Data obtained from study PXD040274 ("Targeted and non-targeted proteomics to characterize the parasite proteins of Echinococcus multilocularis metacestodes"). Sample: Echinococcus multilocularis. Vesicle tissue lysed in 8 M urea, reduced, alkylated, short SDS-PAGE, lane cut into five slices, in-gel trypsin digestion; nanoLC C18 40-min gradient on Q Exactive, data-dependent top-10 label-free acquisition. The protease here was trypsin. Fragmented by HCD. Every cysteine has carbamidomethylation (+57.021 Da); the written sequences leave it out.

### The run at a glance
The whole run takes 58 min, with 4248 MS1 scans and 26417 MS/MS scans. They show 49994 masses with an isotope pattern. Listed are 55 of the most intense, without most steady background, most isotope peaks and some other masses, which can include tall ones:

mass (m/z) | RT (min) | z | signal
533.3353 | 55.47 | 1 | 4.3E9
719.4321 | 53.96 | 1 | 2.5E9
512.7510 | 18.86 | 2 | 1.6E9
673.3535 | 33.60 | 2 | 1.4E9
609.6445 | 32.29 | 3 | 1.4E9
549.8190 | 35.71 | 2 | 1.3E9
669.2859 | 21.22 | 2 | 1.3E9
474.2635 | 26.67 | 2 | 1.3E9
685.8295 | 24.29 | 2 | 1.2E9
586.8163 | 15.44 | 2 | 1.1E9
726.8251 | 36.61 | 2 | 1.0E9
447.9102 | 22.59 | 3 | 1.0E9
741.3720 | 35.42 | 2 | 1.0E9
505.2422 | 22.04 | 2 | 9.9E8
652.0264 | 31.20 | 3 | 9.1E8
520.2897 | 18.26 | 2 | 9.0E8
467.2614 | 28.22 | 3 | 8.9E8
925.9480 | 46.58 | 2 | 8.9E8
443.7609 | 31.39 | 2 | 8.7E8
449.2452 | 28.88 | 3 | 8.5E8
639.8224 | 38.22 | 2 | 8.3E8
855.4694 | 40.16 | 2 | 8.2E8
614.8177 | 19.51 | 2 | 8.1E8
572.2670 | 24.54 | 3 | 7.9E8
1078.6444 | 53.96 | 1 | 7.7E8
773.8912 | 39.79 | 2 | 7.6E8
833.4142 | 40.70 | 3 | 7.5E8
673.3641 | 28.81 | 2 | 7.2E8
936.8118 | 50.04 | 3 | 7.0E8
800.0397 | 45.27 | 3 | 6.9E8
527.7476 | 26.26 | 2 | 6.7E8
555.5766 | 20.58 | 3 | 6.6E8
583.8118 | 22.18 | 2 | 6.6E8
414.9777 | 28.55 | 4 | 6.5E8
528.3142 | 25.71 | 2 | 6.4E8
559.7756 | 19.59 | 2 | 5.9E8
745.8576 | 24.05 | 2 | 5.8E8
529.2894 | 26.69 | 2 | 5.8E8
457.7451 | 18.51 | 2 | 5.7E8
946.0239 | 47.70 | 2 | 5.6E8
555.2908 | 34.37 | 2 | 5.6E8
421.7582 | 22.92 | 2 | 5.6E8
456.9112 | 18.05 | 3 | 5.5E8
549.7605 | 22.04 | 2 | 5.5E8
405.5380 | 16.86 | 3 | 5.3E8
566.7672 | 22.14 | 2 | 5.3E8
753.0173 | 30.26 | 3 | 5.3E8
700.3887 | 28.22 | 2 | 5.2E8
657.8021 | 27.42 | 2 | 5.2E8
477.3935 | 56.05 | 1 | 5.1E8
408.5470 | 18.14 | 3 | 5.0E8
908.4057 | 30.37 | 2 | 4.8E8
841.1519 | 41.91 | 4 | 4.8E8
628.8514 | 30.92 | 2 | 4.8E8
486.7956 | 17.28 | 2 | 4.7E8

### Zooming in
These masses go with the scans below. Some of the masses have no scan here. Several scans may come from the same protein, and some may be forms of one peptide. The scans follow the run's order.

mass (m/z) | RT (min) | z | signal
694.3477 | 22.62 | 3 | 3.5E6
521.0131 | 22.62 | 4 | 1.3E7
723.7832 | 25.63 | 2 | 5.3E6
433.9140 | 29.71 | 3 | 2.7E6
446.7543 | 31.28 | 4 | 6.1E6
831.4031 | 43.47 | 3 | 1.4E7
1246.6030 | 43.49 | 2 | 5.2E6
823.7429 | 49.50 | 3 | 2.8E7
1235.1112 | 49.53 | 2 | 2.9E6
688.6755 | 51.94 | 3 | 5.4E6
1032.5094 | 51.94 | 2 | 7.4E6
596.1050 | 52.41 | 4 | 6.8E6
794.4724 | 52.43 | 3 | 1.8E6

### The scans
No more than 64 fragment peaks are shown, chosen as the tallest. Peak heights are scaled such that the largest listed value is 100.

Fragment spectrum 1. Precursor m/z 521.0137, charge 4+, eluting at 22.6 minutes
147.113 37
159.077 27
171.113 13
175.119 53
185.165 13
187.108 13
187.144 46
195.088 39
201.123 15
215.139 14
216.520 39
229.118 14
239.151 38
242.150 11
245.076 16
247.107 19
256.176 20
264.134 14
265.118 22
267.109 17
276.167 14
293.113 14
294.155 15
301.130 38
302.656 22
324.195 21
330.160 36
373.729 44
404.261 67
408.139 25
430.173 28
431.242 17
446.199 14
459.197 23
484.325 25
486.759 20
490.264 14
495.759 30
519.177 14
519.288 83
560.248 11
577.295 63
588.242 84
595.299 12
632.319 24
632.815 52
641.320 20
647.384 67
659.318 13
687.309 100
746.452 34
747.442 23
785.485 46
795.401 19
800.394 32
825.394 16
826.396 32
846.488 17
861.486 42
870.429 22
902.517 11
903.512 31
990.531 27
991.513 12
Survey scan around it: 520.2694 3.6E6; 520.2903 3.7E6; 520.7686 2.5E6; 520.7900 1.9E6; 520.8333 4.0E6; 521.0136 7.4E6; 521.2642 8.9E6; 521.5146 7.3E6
Peak labels: y1+ = 175.119, y2+ = 276.167, y3+ = 404.261, y4+ = 519.288, y5+ = 647.384, y5++ = 324.195, y6+ = 746.452, y6++ = 373.729, y7+ = 861.486, y7++ = 431.242, y8+ = 990.531, y8++ = 495.759, y9++ = 577.295, y10++ = 641.320, b2+ = 159.077, b4+ = 459.197, b5+ = 588.242, b6+ = 687.309, b7+ = 800.394, y8-H2O++ = 486.759, y10-H2O++ = 632.319, y10-NH3++ = 632.815, a5+ = 560.248, a6+ = 659.318, int. EV-CO = 201.123, int. EV = 229.118, int. LQ = 242.150, int. ED = 245.076, int. YE-CO = 265.118, int. HE = 267.109, int. YE = 293.113, int. YH = 301.130, int. YED = 408.139, int. YHE = 430.173
Sequences that fit:
- SAYHEVLQYEDVKDKTR (prob. 99%)
Source protein: Annexin (EmuJ_000041300, A0A087VX61)

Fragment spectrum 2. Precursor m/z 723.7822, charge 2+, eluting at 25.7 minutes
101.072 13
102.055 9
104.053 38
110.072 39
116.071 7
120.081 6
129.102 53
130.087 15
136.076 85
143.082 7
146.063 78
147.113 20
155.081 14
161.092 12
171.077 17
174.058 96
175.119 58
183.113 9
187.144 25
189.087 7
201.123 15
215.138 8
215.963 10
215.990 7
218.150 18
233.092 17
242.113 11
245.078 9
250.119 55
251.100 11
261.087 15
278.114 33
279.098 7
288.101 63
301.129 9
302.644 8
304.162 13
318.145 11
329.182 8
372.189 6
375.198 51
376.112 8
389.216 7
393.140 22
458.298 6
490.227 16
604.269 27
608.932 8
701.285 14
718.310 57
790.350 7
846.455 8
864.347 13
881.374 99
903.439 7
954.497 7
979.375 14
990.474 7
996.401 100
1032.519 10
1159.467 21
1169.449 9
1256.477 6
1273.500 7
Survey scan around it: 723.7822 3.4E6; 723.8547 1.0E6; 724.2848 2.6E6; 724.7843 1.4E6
Peak labels: y1+ = 175.119, y2+ = 304.162, y3+ = 375.198, y4+ = 490.227, y5+ = 604.269, y6+ = 718.310, y7+ = 881.374, y8+ = 996.401, y9+ = 1159.467, y10+ = 1273.500, b1+ = 174.058, b2+ = 288.101, y6-NH3+ = 701.285, y7-NH3+ = 864.347, y8-NH3+ = 979.375, y10-NH3+ = 1256.477, a1+ = 146.063, int. NY-CO = 250.119, int. YD-CO = 251.100, int. NY = 278.114, int. YD = 279.098, int. NYD = 393.140, E immonium = 102.055, M immonium = 104.053, Y immonium = 136.076
Sequences that fit:
- (+42.01)-MNYDYNNDAER (prob. 99%)
Source protein: Annexin (EmuJ_000041300, A0A087VX61)

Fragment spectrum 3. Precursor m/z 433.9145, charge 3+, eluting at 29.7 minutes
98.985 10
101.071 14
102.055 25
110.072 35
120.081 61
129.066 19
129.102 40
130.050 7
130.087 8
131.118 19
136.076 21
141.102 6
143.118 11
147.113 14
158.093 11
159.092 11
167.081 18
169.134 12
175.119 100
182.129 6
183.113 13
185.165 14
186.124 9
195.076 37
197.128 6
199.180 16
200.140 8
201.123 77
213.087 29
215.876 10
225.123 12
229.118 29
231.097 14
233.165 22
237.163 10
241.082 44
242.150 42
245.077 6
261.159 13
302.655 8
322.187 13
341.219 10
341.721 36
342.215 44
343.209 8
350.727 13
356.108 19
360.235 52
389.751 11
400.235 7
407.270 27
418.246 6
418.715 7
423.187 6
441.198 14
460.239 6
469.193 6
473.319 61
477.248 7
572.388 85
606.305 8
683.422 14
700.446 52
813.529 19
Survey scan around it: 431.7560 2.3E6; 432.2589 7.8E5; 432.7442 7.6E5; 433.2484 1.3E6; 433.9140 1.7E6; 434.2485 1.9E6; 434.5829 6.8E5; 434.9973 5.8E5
Peak labels: y1+ = 175.119, y3+ = 360.235, y4+ = 473.319, y4++ = 237.163, y5+ = 572.388, y6+ = 700.446, y6++ = 350.727, y7+ = 813.529, y7++ = 407.270, y1-NH3+ = 158.093, y3-NH3+ = 343.209, y6-NH3+ = 683.422, y6-NH3++ = 342.215, b2-H2O+ = 241.082, b3-H2O+ = 356.108, b4-H2O+ = 469.193, a1+ = 102.055, a2+ = 231.097, int. GK = 186.124, int. DI-CO = 201.123, int. DI = 229.118, int. IQ = 242.150, int. ED = 245.077, int. IQV = 341.219, Q immonium = 101.071
Sequences that fit:
- EEDIIQVIGKR (prob. 99%)
Source protein: Annexin (EmuJ_000041300, A0A087VX61)

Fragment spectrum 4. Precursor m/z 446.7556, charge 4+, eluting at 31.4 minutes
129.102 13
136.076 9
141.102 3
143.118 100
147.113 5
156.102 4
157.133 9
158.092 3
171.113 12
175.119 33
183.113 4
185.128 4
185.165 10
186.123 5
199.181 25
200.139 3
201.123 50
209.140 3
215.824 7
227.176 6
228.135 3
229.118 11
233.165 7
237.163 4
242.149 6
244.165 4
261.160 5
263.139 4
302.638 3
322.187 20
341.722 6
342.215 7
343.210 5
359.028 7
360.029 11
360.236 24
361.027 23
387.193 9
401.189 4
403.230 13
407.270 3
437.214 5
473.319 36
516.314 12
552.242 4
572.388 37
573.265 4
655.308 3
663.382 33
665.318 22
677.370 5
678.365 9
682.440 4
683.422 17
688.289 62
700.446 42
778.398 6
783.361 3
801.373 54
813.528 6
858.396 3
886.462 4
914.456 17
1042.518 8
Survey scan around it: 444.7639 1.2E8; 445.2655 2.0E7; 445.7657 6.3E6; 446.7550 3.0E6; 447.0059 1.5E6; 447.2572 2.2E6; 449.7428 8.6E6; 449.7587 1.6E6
Against scan 3, this peptide measures about 484.27 Da heavier. Shared peaks include scan 3's y1+, y3+, y4+, y4++, y5+, y6+, y7+ and y7++.
Peak labels: y1+ = 175.119, y3+ = 360.236, y4+ = 473.319, y4++ = 237.163, y5+ = 572.388, y6+ = 700.446, y7+ = 813.528, y7++ = 407.270, b2+ = 171.113, b3+ = 228.135, b8+ = 858.396, y1-NH3+ = 158.092, y3-NH3+ = 343.210, y6-NH3+ = 683.422, y6-NH3++ = 342.215, a2+ = 143.118, a3+ = 200.139
Sequences that fit:
- GLGTREEDIIQVIGKR (prob. 99%)
Source protein: Annexin (EmuJ_000041300, A0A087VX61)

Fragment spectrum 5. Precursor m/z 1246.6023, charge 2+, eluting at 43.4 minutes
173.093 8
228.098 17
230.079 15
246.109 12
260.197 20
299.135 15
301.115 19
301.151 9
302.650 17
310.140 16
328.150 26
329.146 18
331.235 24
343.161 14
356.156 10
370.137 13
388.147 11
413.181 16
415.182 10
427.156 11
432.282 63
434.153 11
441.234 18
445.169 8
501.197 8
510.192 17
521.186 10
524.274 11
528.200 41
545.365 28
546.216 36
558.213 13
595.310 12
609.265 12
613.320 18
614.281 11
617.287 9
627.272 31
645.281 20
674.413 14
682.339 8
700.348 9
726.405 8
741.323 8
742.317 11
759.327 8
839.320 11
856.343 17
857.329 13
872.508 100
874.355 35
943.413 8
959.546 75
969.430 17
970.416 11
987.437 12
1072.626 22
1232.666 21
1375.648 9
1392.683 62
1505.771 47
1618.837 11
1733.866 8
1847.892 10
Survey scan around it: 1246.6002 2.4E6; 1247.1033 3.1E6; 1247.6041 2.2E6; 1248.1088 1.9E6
Peak labels: y2+ = 260.197, y3+ = 331.235, y4+ = 432.282, y5+ = 545.365, y6+ = 674.413, y8+ = 872.508, y9+ = 959.546, y10+ = 1072.626, y11+ = 1232.666, y12+ = 1392.683, y13+ = 1505.771, y15+ = 1733.866, b3+ = 246.109, b7+ = 546.216, b8+ = 645.281, b9+ = 759.327, b10+ = 874.355, b11+ = 987.437, y12-NH3+ = 1375.648, b3-H2O+ = 228.098, b4-H2O+ = 299.135, b5-H2O+ = 356.156, b6-H2O+ = 413.181, b7-H2O+ = 528.200, b8-H2O+ = 627.272, b9-H2O+ = 741.323, b10-H2O+ = 856.343, b10-NH3+ = 857.329, b11-H2O+ = 969.430, b11-NH3+ = 970.416, a8+ = 617.287, int. TA = 173.093, int. ND = 230.079, int. AGGD = 301.115, int. PTE-H2O = 310.140, int. PTE = 328.150, int. DVN = 329.146, int. NDI = 343.161, int. SPTE = 415.182, int. ICC = 434.153, int. PTEI = 441.234, int. CCLS = 521.186, int. PTEITA = 613.320
Sequences that fit:
- TGSAGGDVNDIICCLSPTEITALK (prob. 99%)
Source protein: Annexin (EmuJ_000041300, A0A087VX61)

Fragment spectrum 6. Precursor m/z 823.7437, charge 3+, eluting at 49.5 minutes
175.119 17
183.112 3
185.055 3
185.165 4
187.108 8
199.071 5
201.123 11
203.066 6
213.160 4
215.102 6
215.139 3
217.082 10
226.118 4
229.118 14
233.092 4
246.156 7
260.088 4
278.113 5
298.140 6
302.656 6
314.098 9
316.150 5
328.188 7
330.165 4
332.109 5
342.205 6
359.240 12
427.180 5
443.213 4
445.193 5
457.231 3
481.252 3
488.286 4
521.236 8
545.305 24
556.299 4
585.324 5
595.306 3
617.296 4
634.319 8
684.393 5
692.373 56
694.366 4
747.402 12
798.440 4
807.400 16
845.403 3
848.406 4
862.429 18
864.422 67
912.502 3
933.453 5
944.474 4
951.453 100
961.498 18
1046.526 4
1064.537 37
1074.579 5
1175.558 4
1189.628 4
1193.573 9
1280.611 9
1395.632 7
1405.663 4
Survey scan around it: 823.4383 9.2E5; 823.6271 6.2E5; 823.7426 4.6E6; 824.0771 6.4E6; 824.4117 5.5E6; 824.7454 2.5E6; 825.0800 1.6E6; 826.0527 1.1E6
Peak labels: y1+ = 175.119, y2+ = 246.156, y3+ = 359.240, y4+ = 488.286, y5+ = 545.305, y6+ = 692.373, y7+ = 807.400, y8+ = 864.422, y9+ = 951.453, y10+ = 1064.537, y11+ = 1193.573, y12+ = 1280.611, y13+ = 1395.632, b2+ = 278.113, b4+ = 521.236, b5+ = 634.319, b6+ = 747.402, b7+ = 862.429, b8+ = 961.498, b8++ = 481.252, b9+ = 1074.579, b10++ = 595.306, y10-H2O+ = 1046.526, y11-H2O+ = 1175.558, b5-NH3+ = 617.296, b7-NH3+ = 845.403, b8-NH3+ = 944.474, int. LS-H2O = 183.112, int. DS-H2O = 185.055, int. VL-CO = 185.165, int. DV-CO = 187.108, int. SE-H2O = 199.071, int. LS = 201.123, int. DS = 203.066, int. VL = 213.160, int. DV = 215.102, int. SE = 217.082, int. DL = 229.118, int. SGD = 260.088, int. LDS-H2O = 298.140, int. DSE-H2O = 314.098, int. LDS = 316.150, int. LDV = 328.188, int. SEL = 330.165, int. DSE = 332.109, int. DLL = 342.205, int. DVLD = 443.213, int. LDSE = 445.193, int. DLLD = 457.231
Sequences that fit:
- YNKDLLDVLDSELSGDFGELAR (prob. 99%)
Source protein: Annexin (EmuJ_000041300, A0A087VX61)

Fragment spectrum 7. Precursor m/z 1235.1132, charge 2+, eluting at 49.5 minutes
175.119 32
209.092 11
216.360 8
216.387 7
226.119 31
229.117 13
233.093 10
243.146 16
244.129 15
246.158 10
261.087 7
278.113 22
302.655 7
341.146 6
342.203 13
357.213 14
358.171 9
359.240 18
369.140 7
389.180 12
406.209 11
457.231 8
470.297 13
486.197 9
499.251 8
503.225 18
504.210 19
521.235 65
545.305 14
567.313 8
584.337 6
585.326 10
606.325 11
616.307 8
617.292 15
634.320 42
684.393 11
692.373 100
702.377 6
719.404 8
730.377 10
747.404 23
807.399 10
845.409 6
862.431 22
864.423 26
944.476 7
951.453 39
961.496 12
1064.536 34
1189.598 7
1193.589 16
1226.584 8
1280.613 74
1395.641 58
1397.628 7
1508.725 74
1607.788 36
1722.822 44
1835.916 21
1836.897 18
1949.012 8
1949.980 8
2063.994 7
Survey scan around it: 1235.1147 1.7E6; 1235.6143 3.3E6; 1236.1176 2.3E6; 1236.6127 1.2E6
Same neutral mass as scan 6, in a different charge state and at about the same time. The peaks in common include that scan's y6+, y7+, y8+, y9+, y10+, y11+, y12+ and y13+.
Peak labels: y1+ = 175.119, y2+ = 246.158, y3+ = 359.240, y5+ = 545.305, y6+ = 692.373, y7+ = 807.399, y8+ = 864.423, y9+ = 951.453, y10+ = 1064.536, y11+ = 1193.589, y12+ = 1280.613, y13+ = 1395.641, y14+ = 1508.725, y15+ = 1607.788, y16+ = 1722.822, y17+ = 1835.916, b2+ = 278.113, b3+ = 406.209, b4+ = 521.235, b5+ = 634.320, b6+ = 747.404, b7+ = 862.431, b8+ = 961.496, b2-NH3+ = 261.087, b3-NH3+ = 389.180, b4-H2O+ = 503.225, b4-NH3+ = 504.210, b5-H2O+ = 616.307, b5-NH3+ = 617.292, b6-NH3+ = 730.377, b7-NH3+ = 845.409, b8-NH3+ = 944.476, a5+ = 606.325, int. DL = 229.117, int. NK = 243.146, int. KD = 244.129, int. DLL = 342.203, int. KDL = 357.213, int. NKD = 358.171, int. DLLD = 457.231, int. KDLL = 470.297
Sequences that fit:
- YNKDLLDVLDSELSGDFGELAR (prob. 99%)
Source protein: Annexin (EmuJ_000041300, A0A087VX61)

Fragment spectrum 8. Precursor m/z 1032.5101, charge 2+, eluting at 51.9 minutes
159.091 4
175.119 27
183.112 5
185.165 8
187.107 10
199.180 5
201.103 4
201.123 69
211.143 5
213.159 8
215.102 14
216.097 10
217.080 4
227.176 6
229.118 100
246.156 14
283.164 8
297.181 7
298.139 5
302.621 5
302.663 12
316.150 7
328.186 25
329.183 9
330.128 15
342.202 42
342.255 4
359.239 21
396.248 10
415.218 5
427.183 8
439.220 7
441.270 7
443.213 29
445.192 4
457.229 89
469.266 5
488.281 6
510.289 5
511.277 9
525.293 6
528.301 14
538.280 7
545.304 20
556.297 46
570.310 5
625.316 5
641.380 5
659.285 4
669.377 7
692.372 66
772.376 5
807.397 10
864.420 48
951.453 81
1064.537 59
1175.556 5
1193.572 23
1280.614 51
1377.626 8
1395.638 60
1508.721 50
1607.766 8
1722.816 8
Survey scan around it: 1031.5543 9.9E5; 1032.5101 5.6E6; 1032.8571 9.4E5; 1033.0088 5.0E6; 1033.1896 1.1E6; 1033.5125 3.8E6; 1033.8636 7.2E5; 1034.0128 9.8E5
Compared with scan 6, the neutral mass is about 405.20 Da lighter. The peaks in common include that scan's y6+, y7+, y8+, y9+, y10+, y11+, y12+ and y13+. Moved by the same mass: scan 6's b5+ to 229.118 (b2+ here), b6+ to 342.202 (b3+ here), b7+ to 457.229 (b4+ here), b8+ to 556.297 (b5+ here), b9+ to 669.377 (b6+ here).
Peak labels: y1+ = 175.119, y2+ = 246.156, y3+ = 359.239, y4+ = 488.281, y5+ = 545.304, y6+ = 692.372, y7+ = 807.397, y8+ = 864.420, y9+ = 951.453, y10+ = 1064.537, y11+ = 1193.572, y12+ = 1280.614, y13+ = 1395.638, y14+ = 1508.721, y16+ = 1722.816, b2+ = 229.118, b3+ = 342.202, b4+ = 457.229, b5+ = 556.297, b6+ = 669.377, y13-H2O+ = 1377.626, b4-H2O+ = 439.220, a2+ = 201.123, a5+ = 528.301, int. VL-CO = 185.165, int. DV-CO = 187.107, int. LL-CO = 199.180, int. VL = 213.159, int. DV = 215.102, int. SE = 217.080, int. LL = 227.176, int. LDS-H2O = 298.139, int. LDS = 316.150, int. LDV = 328.186, int. VLDS = 415.218, int. LLDV = 441.270, int. DVLD = 443.213, int. LDSE = 445.192
Sequences that fit:
- DLLDVLDSELSGDFGELAR (prob. 99%)
Source protein: Annexin (EmuJ_000041300, A0A087VX61)

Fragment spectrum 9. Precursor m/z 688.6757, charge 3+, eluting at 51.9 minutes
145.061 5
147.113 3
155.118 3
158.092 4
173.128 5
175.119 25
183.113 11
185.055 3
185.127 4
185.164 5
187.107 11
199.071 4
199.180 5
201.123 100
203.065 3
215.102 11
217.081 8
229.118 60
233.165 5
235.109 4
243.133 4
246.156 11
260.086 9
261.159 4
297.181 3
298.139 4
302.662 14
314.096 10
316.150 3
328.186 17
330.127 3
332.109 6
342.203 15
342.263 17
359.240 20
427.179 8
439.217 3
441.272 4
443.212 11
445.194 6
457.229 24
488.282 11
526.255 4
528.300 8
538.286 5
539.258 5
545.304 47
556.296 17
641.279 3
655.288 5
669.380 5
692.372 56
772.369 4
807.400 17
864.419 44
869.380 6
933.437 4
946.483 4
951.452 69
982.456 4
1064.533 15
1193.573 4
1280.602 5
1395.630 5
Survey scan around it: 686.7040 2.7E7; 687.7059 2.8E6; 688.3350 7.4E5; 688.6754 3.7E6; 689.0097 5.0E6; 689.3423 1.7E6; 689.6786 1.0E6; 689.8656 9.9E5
Same neutral mass as scan 8, at another charge and at about the same time. The peaks in common include that scan's y6+, y7+, y8+, y9+, y10+, y11+, y12+ and y13+.
Peak labels: y1+ = 175.119, y2+ = 246.156, y3+ = 359.240, y4+ = 488.282, y5+ = 545.304, y6+ = 692.372, y7+ = 807.400, y8+ = 864.419, y9+ = 951.452, y10+ = 1064.533, y11+ = 1193.573, y12+ = 1280.602, y13+ = 1395.630, b2+ = 229.118, b3+ = 342.203, b4+ = 457.229, b5+ = 556.296, b6+ = 669.380, y1-NH3+ = 158.092, y9-H2O+ = 933.437, b4-H2O+ = 439.217, b5-H2O+ = 538.286, a2+ = 201.123, a5+ = 528.300, int. SG = 145.061, int. DS-H2O = 185.055, int. LA = 185.127, int. DV-CO = 187.107, int. SE-H2O = 199.071, int. DS = 203.065, int. DV = 215.102, int. SE = 217.081, int. EL = 243.133, int. SGD = 260.086, int. LDS-H2O = 298.139, int. DSE-H2O = 314.096, int. LDS = 316.150, int. LDV = 328.186, int. DSE = 332.109, int. LLDV = 441.272, int. DVLD = 443.212, int. LDSE = 445.194
Sequences that fit:
- DLLDVLDSELSGDFGELAR (prob. 99%)
Source protein: Annexin (EmuJ_000041300, A0A087VX61)

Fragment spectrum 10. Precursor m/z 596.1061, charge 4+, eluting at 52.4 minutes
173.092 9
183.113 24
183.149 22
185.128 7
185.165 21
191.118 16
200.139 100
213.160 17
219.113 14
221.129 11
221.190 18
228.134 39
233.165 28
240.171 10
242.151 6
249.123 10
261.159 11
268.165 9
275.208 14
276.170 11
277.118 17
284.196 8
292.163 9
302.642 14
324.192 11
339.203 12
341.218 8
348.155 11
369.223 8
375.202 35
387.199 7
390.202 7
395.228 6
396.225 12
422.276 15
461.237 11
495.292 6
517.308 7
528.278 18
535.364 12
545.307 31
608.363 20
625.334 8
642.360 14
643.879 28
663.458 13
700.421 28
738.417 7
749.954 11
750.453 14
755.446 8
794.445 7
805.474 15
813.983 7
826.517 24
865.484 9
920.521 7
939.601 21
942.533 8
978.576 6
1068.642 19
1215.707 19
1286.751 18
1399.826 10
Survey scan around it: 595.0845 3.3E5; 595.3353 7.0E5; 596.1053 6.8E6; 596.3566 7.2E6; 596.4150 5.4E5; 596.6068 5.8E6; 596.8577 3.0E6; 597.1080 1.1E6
Peak labels: y2+ = 275.208, y3+ = 422.276, y4+ = 535.364, y5+ = 663.458, y6+ = 826.517, y7+ = 939.601, y8+ = 1068.642, y9+ = 1215.707, y9++ = 608.363, y10+ = 1286.751, y10++ = 643.879, y11+ = 1399.826, y11++ = 700.421, y12++ = 749.954, y13++ = 813.983, b2+ = 228.134, b3+ = 375.202, b5+ = 545.307, b6+ = 642.360, b7+ = 755.446, y13-NH3++ = 805.474, b5-NH3+ = 528.278, b6-NH3+ = 625.334, b7-NH3+ = 738.417, b8-H2O+ = 865.484, a2+ = 200.139, int. LA = 185.128, int. VL-CO = 185.165, int. AF-CO = 191.118, int. VL = 213.160, int. AF = 219.113, int. LF-CO = 233.165, int. IQ = 242.151, int. FE-CO = 249.123, int. LF = 261.159, int. LGP = 268.165, int. FK = 276.170, int. FE = 277.118, int. VLA = 284.196, int. YK = 292.163, int. PIQ = 339.203, int. IQV = 341.218, int. AFE = 348.155, int. FEL = 390.202, int. GPIQ = 396.225, int. LAFE = 461.237, y12++ 13C = 750.453
Sequences that fit:
- NLFLGPIQVLAFELYKIFKK (prob. 99%)
Source protein: Annexin (EmuJ_000041300, A0A087VX61)

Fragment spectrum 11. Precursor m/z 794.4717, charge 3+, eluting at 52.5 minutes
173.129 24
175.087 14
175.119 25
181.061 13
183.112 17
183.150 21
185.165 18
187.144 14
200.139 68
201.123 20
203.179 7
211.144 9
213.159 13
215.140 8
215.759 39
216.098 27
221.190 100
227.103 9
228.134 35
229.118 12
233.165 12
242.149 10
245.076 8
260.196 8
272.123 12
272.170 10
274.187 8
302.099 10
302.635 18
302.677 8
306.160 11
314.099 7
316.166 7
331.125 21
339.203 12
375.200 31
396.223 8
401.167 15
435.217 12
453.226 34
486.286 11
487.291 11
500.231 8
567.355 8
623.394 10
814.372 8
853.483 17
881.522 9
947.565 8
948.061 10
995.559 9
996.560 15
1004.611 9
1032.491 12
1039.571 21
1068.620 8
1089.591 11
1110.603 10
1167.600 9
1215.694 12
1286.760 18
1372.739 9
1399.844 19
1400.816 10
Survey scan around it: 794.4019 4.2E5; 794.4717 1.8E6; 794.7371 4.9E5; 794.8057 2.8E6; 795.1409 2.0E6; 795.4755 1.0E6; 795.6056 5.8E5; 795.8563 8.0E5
The same neutral mass as scan 10, in a different charge state and at about the same time. Shared peaks include scan 10's b2+, b3+, y9+, y10+ and y11+.
Peak labels: y9+ = 1215.694, y10+ = 1286.760, y11+ = 1399.844, y16++ = 947.565, b2+ = 228.134, b3+ = 375.200, y18-H2O++ = 1068.620, a2+ = 200.139, y16++ 13C = 948.061
Sequences that fit:
- NLFLGPIQVLAFELYKIFKK (prob. 90%)
Source protein: Annexin (EmuJ_000041300, A0A087VX61)

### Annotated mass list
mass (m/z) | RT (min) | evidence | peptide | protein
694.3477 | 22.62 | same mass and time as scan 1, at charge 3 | SAYHEVLQYEDVKDKTR | Annexin (A0A087VX61)
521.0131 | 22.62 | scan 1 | SAYHEVLQYEDVKDKTR | Annexin (A0A087VX61)
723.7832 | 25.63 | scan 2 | (+42.01)-MNYDYNNDAER | Annexin (A0A087VX61)
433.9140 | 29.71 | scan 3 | EEDIIQVIGKR | Annexin (A0A087VX61)
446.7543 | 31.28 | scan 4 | GLGTREEDIIQVIGKR | Annexin (A0A087VX61)
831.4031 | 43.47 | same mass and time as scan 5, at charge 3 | TGSAGGDVNDIICCLSPTEITALK | Annexin (A0A087VX61)
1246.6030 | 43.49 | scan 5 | TGSAGGDVNDIICCLSPTEITALK | Annexin (A0A087VX61)
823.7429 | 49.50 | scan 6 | YNKDLLDVLDSELSGDFGELAR | Annexin (A0A087VX61)
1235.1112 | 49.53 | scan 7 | YNKDLLDVLDSELSGDFGELAR | Annexin (A0A087VX61)
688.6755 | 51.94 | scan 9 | DLLDVLDSELSGDFGELAR | Annexin (A0A087VX61)
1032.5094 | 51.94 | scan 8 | DLLDVLDSELSGDFGELAR | Annexin (A0A087VX61)
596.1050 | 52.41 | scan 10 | NLFLGPIQVLAFELYKIFKK | Annexin (A0A087VX61)
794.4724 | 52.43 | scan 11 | NLFLGPIQVLAFELYKIFKK | Annexin (A0A087VX61)

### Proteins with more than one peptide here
- Scans 1, 2, 3, 4, 5, 6, 7, 8, 9, 10 and 11: 8 peptides of Annexin (EmuJ_000041300, A0A087VX61). These scans cover residues 1-11, 18-33 and 49-131 of its 331 residues.